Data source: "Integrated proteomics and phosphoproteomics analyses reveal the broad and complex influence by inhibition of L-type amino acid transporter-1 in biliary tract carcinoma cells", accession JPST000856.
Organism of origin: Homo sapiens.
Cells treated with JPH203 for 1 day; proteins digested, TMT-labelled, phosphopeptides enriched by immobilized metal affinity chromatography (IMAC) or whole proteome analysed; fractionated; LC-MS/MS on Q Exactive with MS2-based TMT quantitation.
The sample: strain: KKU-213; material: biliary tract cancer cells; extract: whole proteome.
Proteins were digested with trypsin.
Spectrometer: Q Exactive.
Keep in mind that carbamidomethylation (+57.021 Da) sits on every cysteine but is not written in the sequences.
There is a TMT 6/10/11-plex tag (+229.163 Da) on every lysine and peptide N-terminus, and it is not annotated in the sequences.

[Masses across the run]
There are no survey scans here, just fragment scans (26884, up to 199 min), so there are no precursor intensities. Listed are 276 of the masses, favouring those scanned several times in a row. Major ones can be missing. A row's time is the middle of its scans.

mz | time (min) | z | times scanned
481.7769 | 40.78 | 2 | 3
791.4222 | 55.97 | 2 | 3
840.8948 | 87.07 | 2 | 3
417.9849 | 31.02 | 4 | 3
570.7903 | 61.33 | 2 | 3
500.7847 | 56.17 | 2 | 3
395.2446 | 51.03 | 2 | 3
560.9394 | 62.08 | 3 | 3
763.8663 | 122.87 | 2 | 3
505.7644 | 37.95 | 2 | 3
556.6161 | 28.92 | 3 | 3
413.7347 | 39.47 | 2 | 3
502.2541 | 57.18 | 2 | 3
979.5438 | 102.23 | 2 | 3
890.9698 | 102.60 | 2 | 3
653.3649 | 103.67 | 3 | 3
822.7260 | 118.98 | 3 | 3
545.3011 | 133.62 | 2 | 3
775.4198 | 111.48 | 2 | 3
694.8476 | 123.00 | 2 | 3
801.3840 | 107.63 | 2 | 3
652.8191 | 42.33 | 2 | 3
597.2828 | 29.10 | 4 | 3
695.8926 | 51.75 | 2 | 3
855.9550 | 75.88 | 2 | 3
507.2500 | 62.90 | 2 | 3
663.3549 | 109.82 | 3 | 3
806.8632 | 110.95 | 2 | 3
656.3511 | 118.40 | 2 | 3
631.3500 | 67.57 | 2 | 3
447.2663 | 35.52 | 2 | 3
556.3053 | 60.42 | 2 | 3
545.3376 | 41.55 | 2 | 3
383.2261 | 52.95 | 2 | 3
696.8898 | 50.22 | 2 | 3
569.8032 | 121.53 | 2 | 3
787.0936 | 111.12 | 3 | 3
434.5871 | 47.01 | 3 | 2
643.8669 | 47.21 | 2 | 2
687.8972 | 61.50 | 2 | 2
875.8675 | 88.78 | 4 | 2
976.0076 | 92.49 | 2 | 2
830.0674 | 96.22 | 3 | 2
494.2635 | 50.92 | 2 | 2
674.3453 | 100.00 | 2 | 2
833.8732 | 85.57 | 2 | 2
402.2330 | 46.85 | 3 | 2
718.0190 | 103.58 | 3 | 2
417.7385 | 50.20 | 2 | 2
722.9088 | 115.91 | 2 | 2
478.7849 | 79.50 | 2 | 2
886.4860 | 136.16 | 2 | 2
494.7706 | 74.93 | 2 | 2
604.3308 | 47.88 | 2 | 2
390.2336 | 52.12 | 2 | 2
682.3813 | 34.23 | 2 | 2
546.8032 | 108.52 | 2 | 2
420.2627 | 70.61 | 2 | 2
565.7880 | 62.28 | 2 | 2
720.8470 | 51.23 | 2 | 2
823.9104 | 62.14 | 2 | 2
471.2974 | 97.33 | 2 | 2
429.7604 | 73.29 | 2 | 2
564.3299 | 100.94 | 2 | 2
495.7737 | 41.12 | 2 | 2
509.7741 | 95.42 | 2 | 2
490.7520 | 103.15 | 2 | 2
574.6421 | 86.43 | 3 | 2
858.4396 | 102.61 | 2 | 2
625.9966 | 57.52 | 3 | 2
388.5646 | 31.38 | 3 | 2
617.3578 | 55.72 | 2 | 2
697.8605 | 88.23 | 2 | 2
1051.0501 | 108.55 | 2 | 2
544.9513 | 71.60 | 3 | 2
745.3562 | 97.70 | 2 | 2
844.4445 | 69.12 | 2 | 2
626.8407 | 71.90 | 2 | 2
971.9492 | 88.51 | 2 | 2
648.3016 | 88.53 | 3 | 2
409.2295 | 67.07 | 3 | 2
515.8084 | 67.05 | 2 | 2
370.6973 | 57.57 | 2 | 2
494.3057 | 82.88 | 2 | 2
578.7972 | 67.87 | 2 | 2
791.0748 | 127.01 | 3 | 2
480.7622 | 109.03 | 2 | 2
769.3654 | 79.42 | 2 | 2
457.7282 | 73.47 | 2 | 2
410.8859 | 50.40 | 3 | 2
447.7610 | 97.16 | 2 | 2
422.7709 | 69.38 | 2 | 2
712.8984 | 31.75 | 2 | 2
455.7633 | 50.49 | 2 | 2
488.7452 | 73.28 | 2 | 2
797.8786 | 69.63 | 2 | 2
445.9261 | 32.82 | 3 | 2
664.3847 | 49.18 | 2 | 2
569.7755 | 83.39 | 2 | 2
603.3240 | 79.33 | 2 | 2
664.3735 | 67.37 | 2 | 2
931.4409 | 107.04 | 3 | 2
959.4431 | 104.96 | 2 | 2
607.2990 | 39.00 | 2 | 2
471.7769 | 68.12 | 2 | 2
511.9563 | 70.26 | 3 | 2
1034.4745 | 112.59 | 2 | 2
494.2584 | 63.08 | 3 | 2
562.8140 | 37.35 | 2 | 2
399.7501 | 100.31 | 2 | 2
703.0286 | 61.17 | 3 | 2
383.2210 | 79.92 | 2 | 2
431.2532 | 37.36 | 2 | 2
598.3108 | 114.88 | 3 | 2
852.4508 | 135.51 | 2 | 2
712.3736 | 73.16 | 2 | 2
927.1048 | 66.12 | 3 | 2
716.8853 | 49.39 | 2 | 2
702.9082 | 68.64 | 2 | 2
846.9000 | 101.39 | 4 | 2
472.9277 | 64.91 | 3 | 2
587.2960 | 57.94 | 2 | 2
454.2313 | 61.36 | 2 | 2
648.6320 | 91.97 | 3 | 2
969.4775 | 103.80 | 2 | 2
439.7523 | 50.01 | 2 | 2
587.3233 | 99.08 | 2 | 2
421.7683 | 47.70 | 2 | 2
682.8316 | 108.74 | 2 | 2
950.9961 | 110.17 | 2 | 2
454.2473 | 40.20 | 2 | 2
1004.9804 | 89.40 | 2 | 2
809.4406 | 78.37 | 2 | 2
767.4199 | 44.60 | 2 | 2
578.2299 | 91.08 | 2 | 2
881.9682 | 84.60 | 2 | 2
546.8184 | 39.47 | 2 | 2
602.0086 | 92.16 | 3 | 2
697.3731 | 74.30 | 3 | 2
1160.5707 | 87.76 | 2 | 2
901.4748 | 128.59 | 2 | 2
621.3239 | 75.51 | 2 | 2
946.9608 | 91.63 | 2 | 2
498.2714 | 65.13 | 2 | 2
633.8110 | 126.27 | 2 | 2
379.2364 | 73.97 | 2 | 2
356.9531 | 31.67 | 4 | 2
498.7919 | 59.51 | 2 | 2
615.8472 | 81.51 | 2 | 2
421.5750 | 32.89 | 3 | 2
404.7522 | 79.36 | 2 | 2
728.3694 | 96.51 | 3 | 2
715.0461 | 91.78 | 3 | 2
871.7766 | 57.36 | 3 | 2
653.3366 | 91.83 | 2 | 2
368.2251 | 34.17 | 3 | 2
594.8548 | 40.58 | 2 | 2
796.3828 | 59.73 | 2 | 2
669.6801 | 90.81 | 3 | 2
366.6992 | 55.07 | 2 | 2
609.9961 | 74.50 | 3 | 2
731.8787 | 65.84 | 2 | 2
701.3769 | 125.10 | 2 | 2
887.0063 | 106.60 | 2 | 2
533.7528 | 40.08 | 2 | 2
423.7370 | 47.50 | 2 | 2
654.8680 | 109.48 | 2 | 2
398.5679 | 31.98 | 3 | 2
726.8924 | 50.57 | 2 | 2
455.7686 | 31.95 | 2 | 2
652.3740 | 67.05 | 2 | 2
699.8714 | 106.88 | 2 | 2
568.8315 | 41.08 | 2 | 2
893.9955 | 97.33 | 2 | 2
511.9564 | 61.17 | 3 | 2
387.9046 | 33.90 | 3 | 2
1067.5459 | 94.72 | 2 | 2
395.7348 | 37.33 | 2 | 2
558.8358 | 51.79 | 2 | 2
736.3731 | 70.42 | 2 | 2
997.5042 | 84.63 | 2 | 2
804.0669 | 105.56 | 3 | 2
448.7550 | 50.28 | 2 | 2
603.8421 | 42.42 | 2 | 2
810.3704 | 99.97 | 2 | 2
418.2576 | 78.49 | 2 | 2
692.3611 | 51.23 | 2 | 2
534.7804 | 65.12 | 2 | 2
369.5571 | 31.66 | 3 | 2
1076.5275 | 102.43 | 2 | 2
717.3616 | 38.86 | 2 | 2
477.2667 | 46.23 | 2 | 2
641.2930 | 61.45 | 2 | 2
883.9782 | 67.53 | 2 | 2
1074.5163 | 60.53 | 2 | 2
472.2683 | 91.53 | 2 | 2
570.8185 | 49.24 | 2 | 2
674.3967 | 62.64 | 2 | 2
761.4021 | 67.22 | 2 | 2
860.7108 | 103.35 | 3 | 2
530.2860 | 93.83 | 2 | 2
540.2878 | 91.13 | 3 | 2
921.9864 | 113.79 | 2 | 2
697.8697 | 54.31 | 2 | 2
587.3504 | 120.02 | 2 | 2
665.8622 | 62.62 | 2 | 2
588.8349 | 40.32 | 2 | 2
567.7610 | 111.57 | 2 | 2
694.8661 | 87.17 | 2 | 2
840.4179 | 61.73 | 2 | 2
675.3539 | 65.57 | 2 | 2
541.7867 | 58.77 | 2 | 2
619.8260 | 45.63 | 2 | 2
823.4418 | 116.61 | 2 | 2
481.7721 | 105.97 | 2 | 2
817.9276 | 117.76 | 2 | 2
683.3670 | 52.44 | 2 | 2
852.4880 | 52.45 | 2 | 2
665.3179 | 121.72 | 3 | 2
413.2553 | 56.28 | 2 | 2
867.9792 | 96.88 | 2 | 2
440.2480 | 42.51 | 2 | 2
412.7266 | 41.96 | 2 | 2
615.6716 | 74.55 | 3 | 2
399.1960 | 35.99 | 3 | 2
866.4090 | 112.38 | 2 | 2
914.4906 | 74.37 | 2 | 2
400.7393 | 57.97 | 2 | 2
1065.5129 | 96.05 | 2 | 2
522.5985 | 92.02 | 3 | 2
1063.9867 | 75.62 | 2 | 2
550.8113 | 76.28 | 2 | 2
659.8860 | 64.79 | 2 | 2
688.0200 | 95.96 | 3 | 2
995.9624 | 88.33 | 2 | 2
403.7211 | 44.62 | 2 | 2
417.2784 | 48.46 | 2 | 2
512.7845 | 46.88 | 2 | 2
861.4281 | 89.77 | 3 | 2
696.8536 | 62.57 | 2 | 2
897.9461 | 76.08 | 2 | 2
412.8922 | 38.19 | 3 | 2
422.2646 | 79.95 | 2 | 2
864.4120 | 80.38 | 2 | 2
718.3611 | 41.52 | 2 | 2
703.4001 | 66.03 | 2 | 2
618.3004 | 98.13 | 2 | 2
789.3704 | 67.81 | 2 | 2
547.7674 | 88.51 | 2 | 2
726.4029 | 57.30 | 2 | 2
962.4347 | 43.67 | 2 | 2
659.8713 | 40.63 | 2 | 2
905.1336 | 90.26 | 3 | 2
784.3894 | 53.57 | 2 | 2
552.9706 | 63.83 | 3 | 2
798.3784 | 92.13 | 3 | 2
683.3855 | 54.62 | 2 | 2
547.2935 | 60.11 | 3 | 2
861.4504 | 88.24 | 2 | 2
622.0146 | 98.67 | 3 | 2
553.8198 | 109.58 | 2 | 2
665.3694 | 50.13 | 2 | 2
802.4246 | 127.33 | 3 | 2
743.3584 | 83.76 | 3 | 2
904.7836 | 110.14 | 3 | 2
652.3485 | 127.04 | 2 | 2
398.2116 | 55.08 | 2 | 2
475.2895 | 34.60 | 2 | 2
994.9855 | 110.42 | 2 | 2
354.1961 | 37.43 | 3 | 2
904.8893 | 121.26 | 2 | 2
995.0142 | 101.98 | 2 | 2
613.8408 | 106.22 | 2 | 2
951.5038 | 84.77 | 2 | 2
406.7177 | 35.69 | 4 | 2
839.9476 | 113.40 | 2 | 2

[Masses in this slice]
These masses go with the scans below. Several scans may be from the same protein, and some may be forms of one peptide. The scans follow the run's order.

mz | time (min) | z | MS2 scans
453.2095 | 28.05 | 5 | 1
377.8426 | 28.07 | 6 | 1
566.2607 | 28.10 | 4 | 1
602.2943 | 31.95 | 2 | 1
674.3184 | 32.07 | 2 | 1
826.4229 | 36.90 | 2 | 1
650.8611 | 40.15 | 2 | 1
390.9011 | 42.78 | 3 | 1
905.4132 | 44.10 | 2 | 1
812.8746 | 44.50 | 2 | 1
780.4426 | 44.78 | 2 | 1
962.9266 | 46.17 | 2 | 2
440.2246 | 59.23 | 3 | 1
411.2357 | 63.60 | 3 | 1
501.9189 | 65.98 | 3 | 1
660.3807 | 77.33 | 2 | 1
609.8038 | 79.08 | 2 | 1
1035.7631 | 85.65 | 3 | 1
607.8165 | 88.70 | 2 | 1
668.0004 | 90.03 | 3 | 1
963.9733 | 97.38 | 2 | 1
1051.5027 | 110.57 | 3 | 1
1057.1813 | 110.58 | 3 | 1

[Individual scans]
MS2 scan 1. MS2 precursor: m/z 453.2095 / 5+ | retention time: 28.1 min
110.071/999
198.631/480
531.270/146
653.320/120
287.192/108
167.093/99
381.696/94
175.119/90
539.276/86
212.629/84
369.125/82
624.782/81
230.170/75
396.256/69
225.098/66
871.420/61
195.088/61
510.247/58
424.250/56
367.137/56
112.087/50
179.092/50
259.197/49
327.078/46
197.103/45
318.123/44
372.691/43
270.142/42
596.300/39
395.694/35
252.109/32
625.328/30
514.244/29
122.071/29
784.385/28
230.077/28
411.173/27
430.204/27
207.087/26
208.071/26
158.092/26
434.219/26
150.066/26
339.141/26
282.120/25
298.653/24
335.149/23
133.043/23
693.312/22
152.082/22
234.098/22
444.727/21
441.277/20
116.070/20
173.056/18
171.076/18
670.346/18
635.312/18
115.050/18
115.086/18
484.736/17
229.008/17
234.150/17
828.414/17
Peak identities:
| m/z | ion |
|---|---|
| 175.119 | y1+ |
| 335.149 | y2+ |
| 434.219 | y3+ |
| 531.270 | y4+ |
| 444.727 | y7++ |
| 510.247 | y8++ |
| 624.782 | y11++ |
| 693.312 | y12++ |
| 287.192 | b1+ |
| 424.250 | b2+ |
| 212.629 | b2++ |
| 539.276 | b3+ |
| 270.142 | b3++ |
| 596.300 | b4+ |
| 298.653 | b4++ |
| 653.320 | b5+ |
| 395.694 | b6++ |
| 158.092 | y1-NH3+ |
| 318.123 | y2-NH3+ |
| 514.244 | y4-NH3+ |
| 670.346 | y5-NH3+ |
| 784.385 | y6-NH3+ |
| 871.420 | y7-NH3+ |
| 635.312 | b5-H2O+ |
| 430.204 | b7-H2O++ |
| 259.197 | a1+ |
| 396.256 | a2+ |
| 625.328 | a5+ |
| 115.050 | int. GG |
| 167.093 | int. GH-CO |
| 173.056 | int. DG |
| 195.088 | int. GH |
| 197.103 | int. HS-CO |
| 207.087 | int. HS-H2O |
| 225.098 | int. HS |
| 230.077 | int. DGG |
| 252.109 | int. GGH |
| 282.120 | int. GHS |
| 339.141 | int. GGHS |
| 367.137 | int. HDGG |
| 110.071 | immonium H |
| 112.087 | immonium R-NH3 |
| 133.043 | immonium C(cam) |
| 230.170 | tag ion |
Best candidate: GHDGGHSHGGDMSNRPVCR [0.99]
Protein: Serine/threonine-protein phosphatase 1 regulatory subunit 10 (PPP1R10, Q96QC0)

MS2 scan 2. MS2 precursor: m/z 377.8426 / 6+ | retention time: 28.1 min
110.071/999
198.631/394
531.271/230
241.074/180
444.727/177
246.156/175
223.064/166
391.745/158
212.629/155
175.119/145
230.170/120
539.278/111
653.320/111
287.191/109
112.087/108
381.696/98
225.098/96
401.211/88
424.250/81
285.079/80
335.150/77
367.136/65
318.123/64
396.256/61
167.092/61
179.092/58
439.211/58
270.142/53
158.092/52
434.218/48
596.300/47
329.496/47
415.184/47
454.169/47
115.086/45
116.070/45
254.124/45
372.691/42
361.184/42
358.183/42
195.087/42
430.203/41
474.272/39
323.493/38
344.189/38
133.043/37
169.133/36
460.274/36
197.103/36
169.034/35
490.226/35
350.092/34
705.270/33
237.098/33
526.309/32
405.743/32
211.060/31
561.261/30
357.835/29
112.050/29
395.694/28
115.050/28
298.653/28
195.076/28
Same neutral mass as scan 1, in a different charge state and at about the same time. Shared peaks include scan 1's b4++, b5+, b6++, y1+, y2+, y3+, y4+ and y7++.
Peak identities:
| m/z | ion |
|---|---|
| 175.119 | y1+ |
| 335.150 | y2+ |
| 434.218 | y3+ |
| 531.271 | y4+ |
| 344.189 | y5++ |
| 401.211 | y6++ |
| 444.727 | y7++ |
| 287.191 | b1+ |
| 424.250 | b2+ |
| 212.629 | b2++ |
| 539.278 | b3+ |
| 270.142 | b3++ |
| 596.300 | b4+ |
| 298.653 | b4++ |
| 653.320 | b5+ |
| 395.694 | b6++ |
| 439.211 | b7++ |
| 357.835 | b9+++ |
| 415.184 | b11+++ |
| 158.092 | y1-NH3+ |
| 318.123 | y2-NH3+ |
| 430.203 | b7-H2O++ |
| 396.256 | a2+ |
| 115.050 | int. GG |
| 167.092 | int. GH-CO |
| 195.087 | int. GH |
| 197.103 | int. HS-CO |
| 225.098 | int. HS |
| 358.183 | int. SNR |
| 367.136 | int. HDGG |
| 110.071 | immonium H |
| 112.087 | immonium R-NH3 |
| 133.043 | immonium C(cam) |
| 230.170 | tag ion |
Best candidate: GHDGGHSHGGDMSNRPVCR [0.99]
Protein: Serine/threonine-protein phosphatase 1 regulatory subunit 10 (PPP1R10, Q96QC0)

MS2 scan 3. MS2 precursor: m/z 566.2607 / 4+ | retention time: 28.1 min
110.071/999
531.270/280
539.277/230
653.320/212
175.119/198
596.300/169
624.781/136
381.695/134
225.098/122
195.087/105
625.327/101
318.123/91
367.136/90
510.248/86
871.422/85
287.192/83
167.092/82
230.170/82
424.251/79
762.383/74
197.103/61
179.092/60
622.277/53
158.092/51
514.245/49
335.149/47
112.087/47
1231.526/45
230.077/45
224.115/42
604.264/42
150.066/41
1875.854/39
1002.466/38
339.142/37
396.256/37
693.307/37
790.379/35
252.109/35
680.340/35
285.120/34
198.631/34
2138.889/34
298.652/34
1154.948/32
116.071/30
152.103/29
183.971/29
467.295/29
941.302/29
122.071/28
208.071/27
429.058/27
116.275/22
The same neutral mass as scan 2, at another charge and at about the same time. Recurring here: scan 2's b2+, b3+, b4+, b4++, b5+, y1+, y2+ and y4+.
Peak identities:
| m/z | ion |
|---|---|
| 175.119 | y1+ |
| 335.149 | y2+ |
| 531.270 | y4+ |
| 510.248 | y8++ |
| 624.781 | y11++ |
| 693.307 | y12++ |
| 287.192 | b1+ |
| 424.251 | b2+ |
| 539.277 | b3+ |
| 596.300 | b4+ |
| 298.652 | b4++ |
| 653.320 | b5+ |
| 790.379 | b6+ |
| 622.277 | b11++ |
| 158.092 | y1-NH3+ |
| 318.123 | y2-NH3+ |
| 514.245 | y4-NH3+ |
| 871.422 | y7-NH3+ |
| 1002.466 | y8-NH3+ |
| 1231.526 | y11-NH3+ |
| 396.256 | a2+ |
| 625.327 | a5+ |
| 762.383 | a6+ |
| 167.092 | int. GH-CO |
| 195.087 | int. GH |
| 197.103 | int. HS-CO |
| 225.098 | int. HS |
| 230.077 | int. DGG |
| 252.109 | int. GGH |
| 339.142 | int. GGHS |
| 367.136 | int. HDGG |
| 110.071 | immonium H |
| 112.087 | immonium R-NH3 |
| 230.170 | tag ion |
Best candidate: GHDGGHSHGGDMSNRPVCR [0.99]
Protein: Serine/threonine-protein phosphatase 1 regulatory subunit 10 (PPP1R10, Q96QC0)

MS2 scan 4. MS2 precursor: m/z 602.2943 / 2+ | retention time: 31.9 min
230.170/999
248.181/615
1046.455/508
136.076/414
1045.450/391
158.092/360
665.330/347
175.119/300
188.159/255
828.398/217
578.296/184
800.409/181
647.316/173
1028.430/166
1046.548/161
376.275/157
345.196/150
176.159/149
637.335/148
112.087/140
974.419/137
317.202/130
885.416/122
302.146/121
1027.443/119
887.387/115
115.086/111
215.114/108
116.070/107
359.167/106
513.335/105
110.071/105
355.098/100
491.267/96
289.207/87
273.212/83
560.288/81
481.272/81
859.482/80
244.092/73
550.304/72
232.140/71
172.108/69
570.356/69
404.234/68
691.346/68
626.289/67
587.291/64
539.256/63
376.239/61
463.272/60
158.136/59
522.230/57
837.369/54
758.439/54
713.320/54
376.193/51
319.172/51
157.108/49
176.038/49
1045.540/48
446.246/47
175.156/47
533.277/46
Peak identities:
| m/z | ion |
|---|---|
| 175.119 | y1+ |
| 232.140 | y2+ |
| 319.172 | y3+ |
| 376.193 | y4+ |
| 539.256 | y5+ |
| 626.289 | y6+ |
| 713.320 | y7+ |
| 887.387 | y9+ |
| 317.202 | b1+ |
| 404.234 | b2+ |
| 491.267 | b3+ |
| 578.296 | b4+ |
| 665.330 | b5+ |
| 828.398 | b6+ |
| 885.416 | b7+ |
| 157.108 | y1-H2O+ |
| 158.092 | y1-NH3+ |
| 215.114 | y2-NH3+ |
| 302.146 | y3-NH3+ |
| 359.167 | y4-NH3+ |
| 522.230 | y5-NH3+ |
| 560.288 | b4-H2O+ |
| 647.316 | b5-H2O+ |
| 289.207 | a1+ |
| 376.239 | a2+ |
| 463.272 | a3+ |
| 550.304 | a4+ |
| 637.335 | a5+ |
| 112.087 | immonium R-NH3 |
| 136.076 | immonium Y |
| 230.170 | tag ion |
Best candidate: SSSSSYGSGR [0.99]
Protein: Heterogeneous nuclear ribonucleoprotein A1 (HNRNPA1, P09651) (or a close relative)

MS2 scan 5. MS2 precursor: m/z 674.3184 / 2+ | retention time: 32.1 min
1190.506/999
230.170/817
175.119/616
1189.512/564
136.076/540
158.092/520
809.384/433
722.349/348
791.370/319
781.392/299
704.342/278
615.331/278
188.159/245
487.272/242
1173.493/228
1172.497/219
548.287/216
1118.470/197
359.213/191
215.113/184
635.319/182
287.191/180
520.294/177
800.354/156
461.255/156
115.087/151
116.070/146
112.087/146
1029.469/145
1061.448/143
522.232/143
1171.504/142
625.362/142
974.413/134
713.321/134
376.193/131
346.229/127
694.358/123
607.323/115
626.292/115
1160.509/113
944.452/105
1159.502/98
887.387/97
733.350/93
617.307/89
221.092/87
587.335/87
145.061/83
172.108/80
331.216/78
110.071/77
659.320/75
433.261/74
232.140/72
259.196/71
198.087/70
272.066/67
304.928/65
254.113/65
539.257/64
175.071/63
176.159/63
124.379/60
Compared with scan 4, this peptide measures about 144.05 Da heavier. The peaks in common include that scan's y1+, y2+, y4+, y5+, y6+, y7+ and y9+. Shifted by that mass: scan 4's b1+ to 461.255 (b3+ here), b2+ to 548.287 (b4+ here), b3+ to 635.319 (b5+ here), b4+ to 722.349 (b6+ here), b5+ to 809.384 (b7+ here).
Peak identities:
| m/z | ion |
|---|---|
| 175.119 | y1+ |
| 232.140 | y2+ |
| 376.193 | y4+ |
| 539.257 | y5+ |
| 626.292 | y6+ |
| 713.321 | y7+ |
| 800.354 | y8+ |
| 887.387 | y9+ |
| 974.413 | y10+ |
| 1061.448 | y11+ |
| 287.191 | b1+ |
| 461.255 | b3+ |
| 548.287 | b4+ |
| 635.319 | b5+ |
| 722.349 | b6+ |
| 809.384 | b7+ |
| 1029.469 | b9+ |
| 158.092 | y1-NH3+ |
| 215.113 | y2-NH3+ |
| 522.232 | y5-NH3+ |
| 617.307 | b5-H2O+ |
| 704.342 | b6-H2O+ |
| 791.370 | b7-H2O+ |
| 259.196 | a1+ |
| 346.229 | a2+ |
| 433.261 | a3+ |
| 520.294 | a4+ |
| 607.323 | a5+ |
| 694.358 | a6+ |
| 781.392 | a7+ |
| 145.061 | int. GS |
| 175.071 | int. SS |
| 221.092 | int. YG |
| 112.087 | immonium R-NH3 |
| 136.076 | immonium Y |
| 230.170 | tag ion |
Best candidate: GSSSSSSYGSGR [0.99]
Protein: Heterogeneous nuclear ribonucleoprotein A1 (HNRNPA1, P09651) (or a close relative)

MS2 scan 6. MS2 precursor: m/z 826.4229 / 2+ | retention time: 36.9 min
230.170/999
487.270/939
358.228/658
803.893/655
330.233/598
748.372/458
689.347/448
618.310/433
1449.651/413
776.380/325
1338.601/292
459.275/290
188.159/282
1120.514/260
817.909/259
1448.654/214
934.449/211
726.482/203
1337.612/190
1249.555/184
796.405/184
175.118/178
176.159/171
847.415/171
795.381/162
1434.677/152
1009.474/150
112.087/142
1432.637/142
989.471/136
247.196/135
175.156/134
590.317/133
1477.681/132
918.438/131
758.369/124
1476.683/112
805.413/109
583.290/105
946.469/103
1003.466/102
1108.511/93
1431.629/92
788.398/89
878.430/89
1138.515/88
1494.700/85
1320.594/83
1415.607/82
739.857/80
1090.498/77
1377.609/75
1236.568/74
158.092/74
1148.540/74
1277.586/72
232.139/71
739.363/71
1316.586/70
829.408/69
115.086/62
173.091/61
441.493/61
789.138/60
Peak identities:
| m/z | ion |
|---|---|
| 175.118 | y1+ |
| 232.139 | y2+ |
| 583.290 | y11++ |
| 358.228 | b1+ |
| 487.270 | b2+ |
| 618.310 | b3+ |
| 689.347 | b4+ |
| 776.380 | b5+ |
| 847.415 | b6+ |
| 934.449 | b7+ |
| 1108.511 | b9+ |
| 1236.568 | b10+ |
| 739.363 | b12++ |
| 158.092 | y1-NH3+ |
| 788.398 | y7-NH3+ |
| 946.469 | y9-NH3+ |
| 1148.540 | y11-NH3+ |
| 1277.586 | y12-NH3+ |
| 758.369 | b5-H2O+ |
| 829.408 | b6-H2O+ |
| 1003.466 | b8-H2O+ |
| 1090.498 | b9-H2O+ |
| 330.233 | a1+ |
| 459.275 | a2+ |
| 590.317 | a3+ |
| 817.909 | p-NH3++ |
| 112.087 | immonium R-NH3 |
| 230.170 | tag ion |
Best candidate: QEMASASSSQR[Dimethyl]GR [0.90]
Protein: Heterogeneous nuclear ribonucleoprotein A1 (HNRNPA1, P09651) (or a close relative)

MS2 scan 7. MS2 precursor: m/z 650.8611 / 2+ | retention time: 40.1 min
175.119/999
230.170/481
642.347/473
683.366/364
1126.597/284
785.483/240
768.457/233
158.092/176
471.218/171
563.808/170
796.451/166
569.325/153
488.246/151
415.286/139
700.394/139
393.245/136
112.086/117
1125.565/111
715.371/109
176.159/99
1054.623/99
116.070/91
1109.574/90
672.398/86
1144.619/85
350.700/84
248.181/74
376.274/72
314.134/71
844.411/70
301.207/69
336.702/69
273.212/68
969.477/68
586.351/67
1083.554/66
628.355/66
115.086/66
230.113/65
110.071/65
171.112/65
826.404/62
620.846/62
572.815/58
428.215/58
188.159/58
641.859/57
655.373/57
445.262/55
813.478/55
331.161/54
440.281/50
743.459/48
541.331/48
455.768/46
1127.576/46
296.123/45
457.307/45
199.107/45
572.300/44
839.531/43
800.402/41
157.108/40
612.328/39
Peak identities:
| m/z | ion |
|---|---|
| 175.119 | y1+ |
| 488.246 | y4+ |
| 715.371 | y6+ |
| 844.411 | y7+ |
| 301.207 | b1+ |
| 457.307 | b2+ |
| 586.351 | b3+ |
| 700.394 | b4+ |
| 350.700 | b4++ |
| 813.478 | b5+ |
| 455.768 | b6++ |
| 1126.597 | b8+ |
| 563.808 | b8++ |
| 157.108 | y1-H2O+ |
| 158.092 | y1-NH3+ |
| 471.218 | y4-NH3+ |
| 826.404 | y7-H2O+ |
| 440.281 | b2-NH3+ |
| 569.325 | b3-NH3+ |
| 683.366 | b4-NH3+ |
| 796.451 | b5-NH3+ |
| 1109.574 | b8-NH3+ |
| 273.212 | a1+ |
| 672.398 | a4+ |
| 785.483 | a5+ |
| 641.859 | p-H2O++ |
| 642.347 | p-NH3++ |
| 171.112 | int. PT-CO |
| 199.107 | int. PT |
| 296.123 | int. PTD-H2O |
| 314.134 | int. PTD |
| 112.086 | immonium R-NH3 |
| 230.170 | tag ion |
Best candidate: ARENIPTDR [0.99]
Protein: Pre-mRNA-processing factor 6 (PRPF6, O94906)

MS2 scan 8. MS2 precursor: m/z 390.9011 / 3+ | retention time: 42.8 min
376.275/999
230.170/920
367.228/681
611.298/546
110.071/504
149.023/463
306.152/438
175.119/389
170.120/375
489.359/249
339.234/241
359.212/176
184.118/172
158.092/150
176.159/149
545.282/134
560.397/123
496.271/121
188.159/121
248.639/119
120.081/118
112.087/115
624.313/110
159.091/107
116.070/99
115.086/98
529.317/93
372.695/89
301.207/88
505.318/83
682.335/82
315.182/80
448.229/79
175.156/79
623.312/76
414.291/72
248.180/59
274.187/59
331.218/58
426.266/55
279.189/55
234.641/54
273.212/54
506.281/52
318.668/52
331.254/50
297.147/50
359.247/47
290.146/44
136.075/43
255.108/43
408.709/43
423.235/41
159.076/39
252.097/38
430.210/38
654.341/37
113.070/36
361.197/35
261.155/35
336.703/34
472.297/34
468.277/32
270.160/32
Peak identities: none made
Best candidate: not identified

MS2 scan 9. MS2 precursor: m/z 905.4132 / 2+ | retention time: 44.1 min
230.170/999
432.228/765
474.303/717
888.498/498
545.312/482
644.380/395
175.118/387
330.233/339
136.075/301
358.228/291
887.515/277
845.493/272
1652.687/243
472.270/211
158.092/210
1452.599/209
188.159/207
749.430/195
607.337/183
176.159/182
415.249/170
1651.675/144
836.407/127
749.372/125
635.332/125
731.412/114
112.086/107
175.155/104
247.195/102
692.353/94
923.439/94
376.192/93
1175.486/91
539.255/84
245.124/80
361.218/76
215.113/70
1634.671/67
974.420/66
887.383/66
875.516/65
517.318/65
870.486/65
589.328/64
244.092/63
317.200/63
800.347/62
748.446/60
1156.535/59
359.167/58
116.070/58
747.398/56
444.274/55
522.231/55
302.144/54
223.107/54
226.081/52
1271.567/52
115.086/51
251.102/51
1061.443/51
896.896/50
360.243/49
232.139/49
Compared with scan 5, this peptide measures about 462.19 Da heavier. Shared peaks include that scan's y1+, y2+, y4+, y5+, y8+, y9+, y10+ and y11+. Moved by the same mass: that scan's b1+ to 749.372 (b6+ here), b3+ to 923.439 (b8+ here), b7+ to 1271.567 (b12+ here), y7+ to 1175.486 (y13+ here).
Peak identities:
| m/z | ion |
|---|---|
| 175.118 | y1+ |
| 232.139 | y2+ |
| 376.192 | y4+ |
| 539.255 | y5+ |
| 800.347 | y8+ |
| 887.383 | y9+ |
| 974.420 | y10+ |
| 1061.443 | y11+ |
| 1175.486 | y13+ |
| 1452.599 | y16+ |
| 358.228 | b1+ |
| 415.249 | b2+ |
| 472.270 | b3+ |
| 635.332 | b4+ |
| 692.353 | b5+ |
| 749.372 | b6+ |
| 836.407 | b7+ |
| 923.439 | b8+ |
| 1271.567 | b12+ |
| 158.092 | y1-NH3+ |
| 215.113 | y2-NH3+ |
| 302.144 | y3-NH3+ |
| 359.167 | y4-NH3+ |
| 522.231 | y5-NH3+ |
| 330.233 | a1+ |
| 444.274 | a3+ |
| 607.337 | a4+ |
| 896.896 | p-NH3++ |
| 112.086 | immonium R-NH3 |
| 136.075 | immonium Y |
| 230.170 | tag ion |
Best candidate: QGGYGGSSSSSSYGSGR [0.99]
Protein: Heterogeneous nuclear ribonucleoprotein A1 (HNRNPA1, P09651) (or a close relative)

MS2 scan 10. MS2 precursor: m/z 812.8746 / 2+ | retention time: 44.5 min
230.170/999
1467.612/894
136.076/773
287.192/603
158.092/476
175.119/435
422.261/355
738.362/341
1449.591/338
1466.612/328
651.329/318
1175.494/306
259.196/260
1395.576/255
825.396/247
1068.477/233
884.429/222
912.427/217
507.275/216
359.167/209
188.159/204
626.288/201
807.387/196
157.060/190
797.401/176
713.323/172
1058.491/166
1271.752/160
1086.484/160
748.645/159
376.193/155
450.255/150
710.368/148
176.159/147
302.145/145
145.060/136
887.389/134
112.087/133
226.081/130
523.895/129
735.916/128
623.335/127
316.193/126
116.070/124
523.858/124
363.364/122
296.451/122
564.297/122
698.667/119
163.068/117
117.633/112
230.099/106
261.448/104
Compared with scan 9, this peptide measures about 185.08 Da lighter. Shared peaks include scan 9's y1+, y4+, y9+ and y13+. Moved by the same mass: that scan's b3+ to 287.192 (b1+ here), b4+ to 450.255 (b2+ here), b5+ to 507.275 (b3+ here), b6+ to 564.297 (b4+ here), b7+ to 651.329 (b5+ here).
Peak identities:
| m/z | ion |
|---|---|
| 175.119 | y1+ |
| 376.193 | y4+ |
| 626.288 | y6+ |
| 713.323 | y7+ |
| 887.389 | y9+ |
| 1175.494 | y13+ |
| 287.192 | b1+ |
| 450.255 | b2+ |
| 507.275 | b3+ |
| 564.297 | b4+ |
| 651.329 | b5+ |
| 738.362 | b6+ |
| 825.396 | b7+ |
| 912.427 | b8+ |
| 1086.484 | b10+ |
| 158.092 | y1-NH3+ |
| 302.145 | y3-NH3+ |
| 359.167 | y4-NH3+ |
| 807.387 | b7-H2O+ |
| 1068.477 | b10-H2O+ |
| 259.196 | a1+ |
| 422.261 | a2+ |
| 623.335 | a5+ |
| 710.368 | a6+ |
| 797.401 | a7+ |
| 884.429 | a8+ |
| 1058.491 | a10+ |
| 145.060 | int. GS |
| 112.087 | immonium R-NH3 |
| 136.076 | immonium Y |
| 230.170 | tag ion |
Best candidate: GYGGSSSSSSYGSGR [0.99]
Protein: Heterogeneous nuclear ribonucleoprotein A1 (HNRNPA1, P09651) (or a close relative)

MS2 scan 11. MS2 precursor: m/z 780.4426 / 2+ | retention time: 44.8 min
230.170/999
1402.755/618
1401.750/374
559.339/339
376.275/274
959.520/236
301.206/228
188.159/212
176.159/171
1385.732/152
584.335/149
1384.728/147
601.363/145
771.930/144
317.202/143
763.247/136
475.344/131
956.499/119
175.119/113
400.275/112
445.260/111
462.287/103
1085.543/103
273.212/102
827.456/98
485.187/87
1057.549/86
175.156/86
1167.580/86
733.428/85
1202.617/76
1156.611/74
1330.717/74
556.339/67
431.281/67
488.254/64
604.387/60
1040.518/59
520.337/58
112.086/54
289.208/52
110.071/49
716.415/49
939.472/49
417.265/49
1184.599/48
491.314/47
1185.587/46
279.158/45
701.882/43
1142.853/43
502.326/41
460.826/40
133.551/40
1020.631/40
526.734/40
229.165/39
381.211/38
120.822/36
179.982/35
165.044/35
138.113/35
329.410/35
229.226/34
Peak identities:
| m/z | ion |
|---|---|
| 376.275 | y1+ |
| 475.344 | y2+ |
| 604.387 | y3+ |
| 733.428 | y4+ |
| 959.520 | y6+ |
| 317.202 | b1+ |
| 445.260 | b2+ |
| 601.363 | b3+ |
| 827.456 | b5+ |
| 956.499 | b6+ |
| 1085.543 | b7+ |
| 1184.599 | b8+ |
| 584.335 | b3-NH3+ |
| 939.472 | b6-NH3+ |
| 1167.580 | b8-NH3+ |
| 289.208 | a1+ |
| 417.265 | a2+ |
| 1057.549 | a7+ |
| 1156.611 | a8+ |
| 771.930 | p-NH3++ |
| 485.187 | int. PEEE |
| 112.086 | immonium R-NH3 |
| 230.170 | tag ion |
Best candidate: SQRPEEEVK [0.99]
Protein: TATA element modulatory factor (TMF1, P82094)

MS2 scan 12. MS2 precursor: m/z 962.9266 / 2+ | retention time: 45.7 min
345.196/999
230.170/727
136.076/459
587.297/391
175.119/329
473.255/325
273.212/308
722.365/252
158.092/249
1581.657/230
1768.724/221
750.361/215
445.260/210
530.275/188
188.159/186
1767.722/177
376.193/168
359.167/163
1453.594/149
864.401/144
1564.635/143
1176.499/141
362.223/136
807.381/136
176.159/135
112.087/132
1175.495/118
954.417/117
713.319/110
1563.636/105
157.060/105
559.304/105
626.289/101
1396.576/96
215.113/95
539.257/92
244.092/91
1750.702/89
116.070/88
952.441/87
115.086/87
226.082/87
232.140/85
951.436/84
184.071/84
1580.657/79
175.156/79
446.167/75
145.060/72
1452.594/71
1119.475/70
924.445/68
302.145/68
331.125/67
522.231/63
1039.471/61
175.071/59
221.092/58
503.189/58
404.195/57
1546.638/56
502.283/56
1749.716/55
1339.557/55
Relative to scan 9, this peptide measures about 115.03 Da heavier. Shared peaks include scan 9's y1+, y2+, y4+, y5+, y13+ and y16+. Shifted by that mass: scan 9's b1+ to 473.255 (b2+ here), b2+ to 530.275 (b3+ here), b3+ to 587.297 (b4+ here), b4+ to 750.361 (b5+ here), b5+ to 807.381 (b6+ here).
Peak identities:
| m/z | ion |
|---|---|
| 175.119 | y1+ |
| 232.140 | y2+ |
| 376.193 | y4+ |
| 539.257 | y5+ |
| 626.289 | y6+ |
| 713.319 | y7+ |
| 1175.495 | y13+ |
| 1452.594 | y16+ |
| 1580.657 | y17+ |
| 345.196 | b1+ |
| 473.255 | b2+ |
| 530.275 | b3+ |
| 587.297 | b4+ |
| 750.361 | b5+ |
| 807.381 | b6+ |
| 864.401 | b7+ |
| 951.436 | b8+ |
| 158.092 | y1-NH3+ |
| 215.113 | y2-NH3+ |
| 302.145 | y3-NH3+ |
| 359.167 | y4-NH3+ |
| 522.231 | y5-NH3+ |
| 1563.636 | y17-NH3+ |
| 445.260 | a2+ |
| 502.283 | a3+ |
| 559.304 | a4+ |
| 722.365 | a5+ |
| 954.417 | p-NH3++ |
| 145.060 | int. GS |
| 157.060 | int. SS-H2O |
| 175.071 | int. SS |
| 221.092 | int. GY |
| 112.087 | immonium R-NH3 |
| 136.076 | immonium Y |
| 230.170 | tag ion |
| 952.441 | b8+ isotope |
| 1176.499 | y13+ isotope |
| 1564.635 | y17-NH3+ isotope |
Best candidate: N[Deamidated]QGGYGGSSSSSSYGSGR [0.99]
Protein: Heterogeneous nuclear ribonucleoprotein A1 (HNRNPA1, P09651) (or a close relative)

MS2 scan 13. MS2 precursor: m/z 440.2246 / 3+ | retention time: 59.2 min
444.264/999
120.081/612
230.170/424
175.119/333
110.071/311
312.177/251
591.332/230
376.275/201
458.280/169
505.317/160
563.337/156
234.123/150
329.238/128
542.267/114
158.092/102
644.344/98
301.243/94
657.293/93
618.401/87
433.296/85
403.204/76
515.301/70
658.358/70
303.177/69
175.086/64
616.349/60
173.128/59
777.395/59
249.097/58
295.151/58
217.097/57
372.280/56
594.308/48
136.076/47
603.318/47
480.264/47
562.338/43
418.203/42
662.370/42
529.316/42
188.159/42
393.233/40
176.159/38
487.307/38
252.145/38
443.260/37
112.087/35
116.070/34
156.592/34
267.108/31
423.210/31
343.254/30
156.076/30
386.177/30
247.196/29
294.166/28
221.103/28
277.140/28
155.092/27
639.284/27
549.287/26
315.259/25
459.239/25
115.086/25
Peak identities:
| m/z | ion |
|---|---|
| 175.119 | y1+ |
| 312.177 | y2+ |
| 156.592 | y2++ |
| 542.267 | y4+ |
| 657.293 | y5+ |
| 329.238 | b1+ |
| 444.264 | b2+ |
| 591.332 | b3+ |
| 662.370 | b4+ |
| 777.395 | b5+ |
| 158.092 | y1-NH3+ |
| 294.166 | y2-H2O+ |
| 295.151 | y2-NH3+ |
| 423.210 | y3-H2O+ |
| 639.284 | y5-H2O+ |
| 301.243 | a1+ |
| 563.337 | a3+ |
| 249.097 | int. EH-H2O |
| 267.108 | int. EH |
| 110.071 | immonium H |
| 112.087 | immonium R-NH3 |
| 120.081 | immonium F |
| 230.170 | tag ion |
Best candidate: VDFADTEHR [0.99]
Protein: RNA-binding protein 15 (RBM15, Q96T37)

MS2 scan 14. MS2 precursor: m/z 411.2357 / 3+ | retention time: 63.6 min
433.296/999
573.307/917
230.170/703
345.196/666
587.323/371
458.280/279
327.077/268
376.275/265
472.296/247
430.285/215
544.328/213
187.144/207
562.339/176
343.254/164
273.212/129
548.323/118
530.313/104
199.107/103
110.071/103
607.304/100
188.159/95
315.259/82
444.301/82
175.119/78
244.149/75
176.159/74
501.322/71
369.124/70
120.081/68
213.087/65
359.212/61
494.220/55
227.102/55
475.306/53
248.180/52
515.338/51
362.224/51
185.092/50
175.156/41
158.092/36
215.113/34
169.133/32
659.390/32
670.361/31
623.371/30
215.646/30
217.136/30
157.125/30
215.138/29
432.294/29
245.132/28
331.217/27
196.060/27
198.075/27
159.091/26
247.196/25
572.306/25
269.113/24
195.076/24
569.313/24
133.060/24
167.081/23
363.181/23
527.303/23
Peak identities:
| m/z | ion |
|---|---|
| 376.275 | y1+ |
| 433.296 | y2+ |
| 562.339 | y3+ |
| 659.390 | y4+ |
| 345.196 | b1+ |
| 458.280 | b2+ |
| 573.307 | b3+ |
| 670.361 | b4+ |
| 544.328 | y3-H2O+ |
| 430.285 | a2+ |
| 185.092 | int. DP-CO |
| 199.107 | int. PE-CO |
| 213.087 | int. DP |
| 227.102 | int. PE |
| 230.170 | tag ion |
Best candidate: DIDPEGK [0.99]
Protein: DNA-directed RNA polymerases I, II, and III subunit RPABC3 (POLR2H, P52434)

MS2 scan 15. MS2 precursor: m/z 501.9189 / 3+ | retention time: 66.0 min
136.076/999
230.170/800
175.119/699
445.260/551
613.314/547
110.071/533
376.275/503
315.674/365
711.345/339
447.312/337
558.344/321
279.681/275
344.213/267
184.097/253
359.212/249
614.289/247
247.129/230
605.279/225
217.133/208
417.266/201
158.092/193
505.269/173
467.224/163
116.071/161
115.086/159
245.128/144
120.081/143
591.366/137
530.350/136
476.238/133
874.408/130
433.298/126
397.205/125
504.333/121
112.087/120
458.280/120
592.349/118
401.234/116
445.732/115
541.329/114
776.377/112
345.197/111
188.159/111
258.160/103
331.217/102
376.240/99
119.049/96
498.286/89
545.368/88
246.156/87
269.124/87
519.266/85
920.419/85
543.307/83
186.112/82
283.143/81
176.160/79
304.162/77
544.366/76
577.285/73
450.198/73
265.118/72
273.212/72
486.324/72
Peak identities:
| m/z | ion |
|---|---|
| 175.119 | y1+ |
| 304.162 | y2+ |
| 467.224 | y3+ |
| 614.289 | y4+ |
| 711.345 | y5+ |
| 874.408 | y6+ |
| 359.212 | b1+ |
| 258.160 | b2++ |
| 315.674 | b3++ |
| 397.205 | b4++ |
| 445.732 | b5++ |
| 519.266 | b6++ |
| 158.092 | y1-NH3+ |
| 450.198 | y3-NH3+ |
| 498.286 | b2-NH3+ |
| 613.314 | b3-NH3+ |
| 776.377 | b4-NH3+ |
| 331.217 | a1+ |
| 112.087 | immonium R-NH3 |
| 120.081 | immonium F |
| 136.076 | immonium Y |
| 230.170 | tag ion |
Best candidate: ERDYPFYER [0.99]
Protein: RNA-binding protein 15 (RBM15, Q96T37)

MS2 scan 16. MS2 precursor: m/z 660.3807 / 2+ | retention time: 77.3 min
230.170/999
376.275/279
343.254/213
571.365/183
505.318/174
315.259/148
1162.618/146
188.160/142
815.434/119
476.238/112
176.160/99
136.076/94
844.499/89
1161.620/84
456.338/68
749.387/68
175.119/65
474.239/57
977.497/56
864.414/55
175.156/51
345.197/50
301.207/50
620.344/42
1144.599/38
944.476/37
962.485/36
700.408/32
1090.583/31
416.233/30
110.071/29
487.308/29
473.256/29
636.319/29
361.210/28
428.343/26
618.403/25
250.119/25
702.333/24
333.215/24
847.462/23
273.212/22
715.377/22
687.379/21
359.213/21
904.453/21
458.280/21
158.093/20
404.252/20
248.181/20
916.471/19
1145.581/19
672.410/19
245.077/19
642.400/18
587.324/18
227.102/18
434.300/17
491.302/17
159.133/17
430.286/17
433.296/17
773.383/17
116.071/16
Peak identities:
| m/z | ion |
|---|---|
| 376.275 | y1+ |
| 505.318 | y2+ |
| 620.344 | y3+ |
| 749.387 | y4+ |
| 864.414 | y5+ |
| 977.497 | y6+ |
| 343.254 | b1+ |
| 456.338 | b2+ |
| 571.365 | b3+ |
| 700.408 | b4+ |
| 815.434 | b5+ |
| 944.476 | b6+ |
| 487.308 | y2-H2O+ |
| 315.259 | a1+ |
| 428.343 | a2+ |
| 672.410 | a4+ |
| 230.170 | tag ion |
Best candidate: LLDEDEK [0.90]
Protein: Transcription factor SOX-15 (SOX15, O60248)

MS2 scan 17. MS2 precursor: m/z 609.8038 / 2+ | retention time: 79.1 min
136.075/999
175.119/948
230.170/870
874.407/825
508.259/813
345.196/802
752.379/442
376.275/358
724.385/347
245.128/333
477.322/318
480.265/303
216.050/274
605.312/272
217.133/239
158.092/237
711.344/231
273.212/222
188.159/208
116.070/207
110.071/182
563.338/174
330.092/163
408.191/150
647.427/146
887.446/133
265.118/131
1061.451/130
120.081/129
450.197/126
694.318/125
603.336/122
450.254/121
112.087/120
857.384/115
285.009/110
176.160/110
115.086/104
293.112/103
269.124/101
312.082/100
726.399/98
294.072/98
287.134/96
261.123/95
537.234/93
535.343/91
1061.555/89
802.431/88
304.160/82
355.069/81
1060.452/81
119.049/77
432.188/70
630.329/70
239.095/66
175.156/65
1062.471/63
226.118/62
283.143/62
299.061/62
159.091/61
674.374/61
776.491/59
Relative to scan 15, the neutral mass is about 285.14 Da lighter. Recurring here: that scan's y1+, y2+, y5+ and y6+.
Peak identities:
| m/z | ion |
|---|---|
| 175.119 | y1+ |
| 304.160 | y2+ |
| 711.344 | y5+ |
| 874.407 | y6+ |
| 345.196 | b1+ |
| 508.259 | b2+ |
| 605.312 | b3+ |
| 752.379 | b4+ |
| 158.092 | y1-NH3+ |
| 287.134 | y2-NH3+ |
| 450.197 | y3-NH3+ |
| 694.318 | y5-NH3+ |
| 857.384 | y6-NH3+ |
| 480.265 | a2+ |
| 724.385 | a4+ |
| 217.133 | int. PF-CO |
| 245.128 | int. PF |
| 261.123 | int. YP |
| 265.118 | int. YE-CO |
| 293.112 | int. YE |
| 408.191 | int. YPF |
| 537.234 | int. PFYE |
| 112.087 | immonium R-NH3 |
| 120.081 | immonium F |
| 136.075 | immonium Y |
| 230.170 | tag ion |
Best candidate: DYPFYER [0.99]
Protein: RNA-binding protein 15 (RBM15, Q96T37)

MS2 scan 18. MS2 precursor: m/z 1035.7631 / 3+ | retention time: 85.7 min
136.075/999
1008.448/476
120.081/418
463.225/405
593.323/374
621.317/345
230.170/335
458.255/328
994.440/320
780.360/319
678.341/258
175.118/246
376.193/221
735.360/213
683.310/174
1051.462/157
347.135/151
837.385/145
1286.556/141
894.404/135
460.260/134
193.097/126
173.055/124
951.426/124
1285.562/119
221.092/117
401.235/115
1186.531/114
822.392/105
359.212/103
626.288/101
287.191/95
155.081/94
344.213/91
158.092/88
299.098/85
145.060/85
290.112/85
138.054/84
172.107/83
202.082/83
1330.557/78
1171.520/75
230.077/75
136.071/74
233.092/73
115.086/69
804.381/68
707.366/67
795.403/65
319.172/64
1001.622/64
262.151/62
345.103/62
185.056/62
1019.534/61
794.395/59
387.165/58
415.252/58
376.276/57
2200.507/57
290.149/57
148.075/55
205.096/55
Peak identities:
| m/z | ion |
|---|---|
| 175.118 | y1+ |
| 262.151 | y2+ |
| 319.172 | y3+ |
| 376.193 | y4+ |
| 463.225 | y5+ |
| 626.288 | y6+ |
| 683.310 | y7+ |
| 780.360 | y8+ |
| 837.385 | y9+ |
| 894.404 | y10+ |
| 951.426 | y11+ |
| 1008.448 | y12+ |
| 1171.520 | y13+ |
| 1285.562 | y15+ |
| 287.191 | b1+ |
| 344.213 | b2+ |
| 401.235 | b3+ |
| 458.255 | b4+ |
| 621.317 | b5+ |
| 678.341 | b6+ |
| 735.360 | b7+ |
| 822.392 | b8+ |
| 994.440 | b10+ |
| 1051.462 | b11+ |
| 158.092 | y1-NH3+ |
| 804.381 | b8-H2O+ |
| 593.323 | a5+ |
| 707.366 | a7+ |
| 794.395 | a8+ |
| 145.060 | int. GS |
| 155.081 | int. GP |
| 173.055 | int. GD |
| 193.097 | int. GY-CO |
| 202.082 | int. GGS |
| 205.096 | int. GF |
| 221.092 | int. GY |
| 230.077 | int. GDG |
| 345.103 | int. GN[Deamidated]DG |
| 120.081 | immonium F |
| 136.075 | immonium Y |
| 230.170 | tag ion |
| 1286.556 | y15+ isotope |
Best candidate: GGGGYGGSGDGYN[Deamidated]GFGN[Deamidated]DGGYGGGGPGYSGGSR [0.50]; alternatively GGGGYGGSGDGYN[Deamidated]GFGNDGGYGGGGPGYSGGSR picked at isotope +1 [0.35]; alternatively GGGGYGGSGDGYNGFGN[Deamidated]DGGYGGGGPGYSGGSR picked at isotope +1 [0.05]
Deamidation and a 13C precursor both add about 1 Da.
Protein: Heterogeneous nuclear ribonucleoprotein A1 (HNRNPA1, P09651)

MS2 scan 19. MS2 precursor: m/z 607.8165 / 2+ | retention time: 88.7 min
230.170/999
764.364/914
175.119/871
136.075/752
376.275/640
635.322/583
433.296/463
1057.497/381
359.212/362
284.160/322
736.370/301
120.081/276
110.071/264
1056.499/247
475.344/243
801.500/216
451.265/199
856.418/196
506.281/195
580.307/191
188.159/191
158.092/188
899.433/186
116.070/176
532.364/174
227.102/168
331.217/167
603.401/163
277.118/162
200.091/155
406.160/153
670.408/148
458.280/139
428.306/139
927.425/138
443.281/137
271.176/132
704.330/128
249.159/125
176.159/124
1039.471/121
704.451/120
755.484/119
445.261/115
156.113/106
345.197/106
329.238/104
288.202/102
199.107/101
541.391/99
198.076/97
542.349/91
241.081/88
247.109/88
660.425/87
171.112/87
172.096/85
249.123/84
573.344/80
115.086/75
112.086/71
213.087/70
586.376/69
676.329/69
Peak identities:
| m/z | ion |
|---|---|
| 175.119 | y1+ |
| 288.202 | y2+ |
| 451.265 | y3+ |
| 580.307 | y4+ |
| 856.418 | y6+ |
| 359.212 | b1+ |
| 506.281 | b2+ |
| 635.322 | b3+ |
| 764.364 | b4+ |
| 927.425 | b5+ |
| 158.092 | y1-NH3+ |
| 271.176 | y2-NH3+ |
| 331.217 | a1+ |
| 736.370 | a4+ |
| 899.433 | a5+ |
| 406.160 | int. FEE |
| 112.086 | immonium R-NH3 |
| 120.081 | immonium F |
| 136.075 | immonium Y |
| 230.170 | tag ion |
Best candidate: EFEEYIR [0.99]
Protein: Transcription elongation regulator 1 (TCERG1, O14776)

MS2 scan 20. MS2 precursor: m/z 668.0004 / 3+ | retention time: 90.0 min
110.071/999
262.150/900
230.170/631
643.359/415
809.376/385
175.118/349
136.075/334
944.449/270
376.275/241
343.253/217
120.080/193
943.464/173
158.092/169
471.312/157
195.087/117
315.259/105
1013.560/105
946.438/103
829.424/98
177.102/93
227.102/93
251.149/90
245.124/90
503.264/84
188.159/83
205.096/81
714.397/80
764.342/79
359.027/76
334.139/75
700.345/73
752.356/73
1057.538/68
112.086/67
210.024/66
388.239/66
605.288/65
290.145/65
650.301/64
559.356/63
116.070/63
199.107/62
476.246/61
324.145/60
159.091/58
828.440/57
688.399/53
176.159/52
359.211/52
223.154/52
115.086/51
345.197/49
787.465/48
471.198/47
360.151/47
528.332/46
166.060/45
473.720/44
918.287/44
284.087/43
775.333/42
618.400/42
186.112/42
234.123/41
Peak identities:
| m/z | ion |
|---|---|
| 175.118 | y1+ |
| 262.150 | y2+ |
| 476.246 | y4+ |
| 605.288 | y5+ |
| 752.356 | y6+ |
| 809.376 | y7+ |
| 946.438 | y8+ |
| 473.720 | y8++ |
| 343.253 | b1+ |
| 471.312 | b2+ |
| 528.332 | b3+ |
| 643.359 | b4+ |
| 714.397 | b5+ |
| 828.440 | b6+ |
| 943.464 | b7+ |
| 158.092 | y1-NH3+ |
| 245.124 | y2-NH3+ |
| 360.151 | y3-NH3+ |
| 315.259 | a1+ |
| 177.102 | int. GF-CO |
| 195.087 | int. HG |
| 205.096 | int. GF |
| 223.154 | int. LH-CO |
| 251.149 | int. LH |
| 334.139 | int. GFE |
| 471.198 | int. HGFE |
| 110.071 | immonium H |
| 112.086 | immonium R-NH3 |
| 120.080 | immonium F |
| 230.170 | tag ion |
Best candidate: LQGDANN[Deamidated]LHGFEVDSR [0.60]; alternatively LQGDAN[Deamidated]NLHGFEVDSR [0.40]
Same sequence; the site is what is uncertain.
Protein: DNA-directed RNA polymerases I, II, and III subunit RPABC3 (POLR2H, P52434)

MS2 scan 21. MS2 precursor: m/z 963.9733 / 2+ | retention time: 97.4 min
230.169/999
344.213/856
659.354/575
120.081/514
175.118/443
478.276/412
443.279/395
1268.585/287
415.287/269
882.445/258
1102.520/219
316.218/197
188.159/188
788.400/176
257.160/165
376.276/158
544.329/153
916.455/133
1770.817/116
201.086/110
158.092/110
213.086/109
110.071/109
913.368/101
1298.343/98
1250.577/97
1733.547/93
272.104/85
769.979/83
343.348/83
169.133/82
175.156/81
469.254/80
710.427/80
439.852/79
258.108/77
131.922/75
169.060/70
Peak identities:
| m/z | ion |
|---|---|
| 175.118 | y1+ |
| 478.276 | y4+ |
| 882.445 | y8+ |
| 1268.585 | y11+ |
| 344.213 | b1+ |
| 443.279 | b2+ |
| 544.329 | b3+ |
| 659.354 | b4+ |
| 788.400 | b5+ |
| 916.455 | b6+ |
| 1102.520 | b8+ |
| 158.092 | y1-NH3+ |
| 257.160 | y2-NH3+ |
| 1250.577 | y11-H2O+ |
| 316.218 | a1+ |
| 415.287 | a2+ |
| 201.086 | int. AE |
| 258.108 | int. EQ |
| 120.081 | immonium F |
| 230.169 | tag ion |
Best candidate: NVTDEQEGFAEGFVR [0.99]
Protein: Transcription factor Jun (JUN, P05412)

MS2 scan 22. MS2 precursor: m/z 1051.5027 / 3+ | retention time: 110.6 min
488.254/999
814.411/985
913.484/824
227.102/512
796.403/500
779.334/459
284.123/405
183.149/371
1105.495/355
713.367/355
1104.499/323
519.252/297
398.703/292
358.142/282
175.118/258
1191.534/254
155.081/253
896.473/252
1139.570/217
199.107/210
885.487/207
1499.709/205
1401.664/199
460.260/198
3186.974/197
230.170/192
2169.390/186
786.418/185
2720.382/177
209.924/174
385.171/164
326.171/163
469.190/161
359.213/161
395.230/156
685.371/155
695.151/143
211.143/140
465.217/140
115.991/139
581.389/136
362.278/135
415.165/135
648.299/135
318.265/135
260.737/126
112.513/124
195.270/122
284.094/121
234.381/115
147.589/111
Peak identities:
| m/z | ion |
|---|---|
| 175.118 | y1+ |
| 519.252 | y4+ |
| 648.299 | y5+ |
| 779.334 | y6+ |
| 1104.499 | y9+ |
| 1191.534 | y10+ |
| 1401.664 | y12+ |
| 359.213 | b1+ |
| 488.254 | b2+ |
| 713.367 | b4+ |
| 814.411 | b5+ |
| 913.484 | b6+ |
| 1139.570 | b8+ |
| 796.403 | b5-H2O+ |
| 460.260 | a2+ |
| 685.371 | a4+ |
| 786.418 | a5+ |
| 885.487 | a6+ |
| 155.081 | int. PG |
| 183.149 | int. PL-CO |
| 199.107 | int. TP |
| 211.143 | int. PL |
| 227.102 | int. EP |
| 284.123 | int. PGE |
| 326.171 | int. VPE |
| 358.142 | int. PEM |
| 385.171 | int. PGET |
| 395.230 | int. PPLS |
| 415.165 | int. EMPG |
| 230.170 | tag ion |
| 1105.495 | y9+ isotope |
Best candidate: EEPQTVPEMPGETPPLSPIDMESQER [0.99]
Protein: Transcription factor Jun (JUN, P05412)

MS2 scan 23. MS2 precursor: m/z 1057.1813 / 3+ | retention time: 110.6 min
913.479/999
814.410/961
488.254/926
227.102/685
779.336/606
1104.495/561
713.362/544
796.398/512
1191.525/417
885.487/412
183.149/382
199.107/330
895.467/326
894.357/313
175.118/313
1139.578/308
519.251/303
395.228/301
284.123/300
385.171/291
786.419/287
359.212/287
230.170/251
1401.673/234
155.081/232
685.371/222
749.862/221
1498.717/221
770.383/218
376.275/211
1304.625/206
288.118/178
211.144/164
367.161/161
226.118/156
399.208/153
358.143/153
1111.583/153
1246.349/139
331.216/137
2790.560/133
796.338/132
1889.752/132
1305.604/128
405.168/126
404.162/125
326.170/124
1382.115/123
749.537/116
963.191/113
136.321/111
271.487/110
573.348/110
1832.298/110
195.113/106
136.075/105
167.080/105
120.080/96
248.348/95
Peak identities:
| m/z | ion |
|---|---|
| 175.118 | y1+ |
| 519.251 | y4+ |
| 779.336 | y6+ |
| 894.357 | y7+ |
| 1104.495 | y9+ |
| 1191.525 | y10+ |
| 1304.625 | y11+ |
| 1401.673 | y12+ |
| 1498.717 | y13+ |
| 749.862 | y13++ |
| 359.212 | b1+ |
| 488.254 | b2+ |
| 713.362 | b4+ |
| 814.410 | b5+ |
| 913.479 | b6+ |
| 1139.578 | b8+ |
| 796.398 | b5-H2O+ |
| 895.467 | b6-H2O+ |
| 331.216 | a1+ |
| 685.371 | a4+ |
| 786.419 | a5+ |
| 885.487 | a6+ |
| 1111.583 | a8+ |
| 155.081 | int. PG |
| 183.149 | int. PL-CO |
| 195.113 | int. PP |
| 199.107 | int. TP |
| 211.144 | int. PL |
| 226.118 | int. PQ |
| 227.102 | int. EP |
| 284.123 | int. PGE |
| 288.118 | int. GET |
| 326.170 | int. VPE |
| 385.171 | int. PGET |
| 395.228 | int. PPLS |
| 230.170 | tag ion |
Best candidate: EEPQTVPEM[Oxidation]PGETPPLSPIDMESQER picked at isotope +1 [0.60]; alternatively EEPQTVPEMP[Oxidation]GETPPLSPIDMESQER picked at isotope +1 [0.30]
Same sequence; the site is what is uncertain.
Protein: Transcription factor Jun (JUN, P05412)

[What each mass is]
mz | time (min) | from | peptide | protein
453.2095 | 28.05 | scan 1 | GHDGGHSHGGDMSNRPVCR | PPP1R10
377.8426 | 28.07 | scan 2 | GHDGGHSHGGDMSNRPVCR | PPP1R10
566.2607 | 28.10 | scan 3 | GHDGGHSHGGDMSNRPVCR | PPP1R10
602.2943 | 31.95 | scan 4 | SSSSSYGSGR | HNRNPA1 (or a close relative)
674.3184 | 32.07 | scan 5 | GSSSSSSYGSGR | HNRNPA1 (or a close relative)
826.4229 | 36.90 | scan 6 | QEMASASSSQR[Dimethyl]GR | HNRNPA1 (or a close relative)
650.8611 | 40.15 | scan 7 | ARENIPTDR | PRPF6
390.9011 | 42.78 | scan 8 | not assigned | -
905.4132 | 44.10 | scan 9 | QGGYGGSSSSSSYGSGR | HNRNPA1 (or a close relative)
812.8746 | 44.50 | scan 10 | GYGGSSSSSSYGSGR | HNRNPA1 (or a close relative)
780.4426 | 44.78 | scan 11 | SQRPEEEVK | TMF1
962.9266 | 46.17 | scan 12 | N[Deamidated]QGGYGGSSSSSSYGSGR | HNRNPA1 (or a close relative)
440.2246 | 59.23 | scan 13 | VDFADTEHR | RBM15
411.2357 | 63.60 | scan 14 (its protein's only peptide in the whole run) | DIDPEGK | POLR2H (rests on one peptide)
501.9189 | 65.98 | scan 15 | ERDYPFYER | RBM15
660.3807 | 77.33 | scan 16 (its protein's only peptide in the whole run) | LLDEDEK | SOX15 (rests on one peptide)
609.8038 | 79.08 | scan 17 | DYPFYER | RBM15
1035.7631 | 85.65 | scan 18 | GGGGYGGSGDGYN[Deamidated]GFGN[Deamidated]DGGYGGGGPGYSGGSR (uncertain) | HNRNPA1
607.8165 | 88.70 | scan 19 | EFEEYIR | TCERG1
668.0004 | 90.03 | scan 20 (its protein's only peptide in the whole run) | LQGDANN[Deamidated]LHGFEVDSR (site uncertain) | POLR2H (rests on one peptide)
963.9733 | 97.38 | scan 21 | NVTDEQEGFAEGFVR | JUN
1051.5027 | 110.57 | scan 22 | EEPQTVPEMPGETPPLSPIDMESQER | JUN
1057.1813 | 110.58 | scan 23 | EEPQTVPEM[Oxidation]PGETPPLSPIDMESQER picked at isotope +1 (site uncertain) | JUN

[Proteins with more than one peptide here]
- Scans 4, 5, 6, 9, 10, 12 and 18: 7 peptides of Heterogeneous nuclear ribonucleoprotein A1 (HNRNPA1, P09651). These scans cover residues 184-196, 233-265 and 353-370 of its 372 residues. 6 of the peptides could also come from a close relative.
- Scans 13, 15 and 17: 3 peptides of RNA-binding protein 15 (RBM15, Q96T37). These scans cover residues 330-338 and 524-532 of its 977 residues.
- Scans 14 and 20: 2 peptides of DNA-directed RNA polymerases I, II, and III subunit RPABC3 (POLR2H, P52434). These scans cover residues 14-20 and 125-140 of its 150 residues.
- Scans 21, 22 and 23: 2 peptides of Transcription factor Jun (JUN, P05412). These scans cover residues 102-116 and 227-252 of its 331 residues.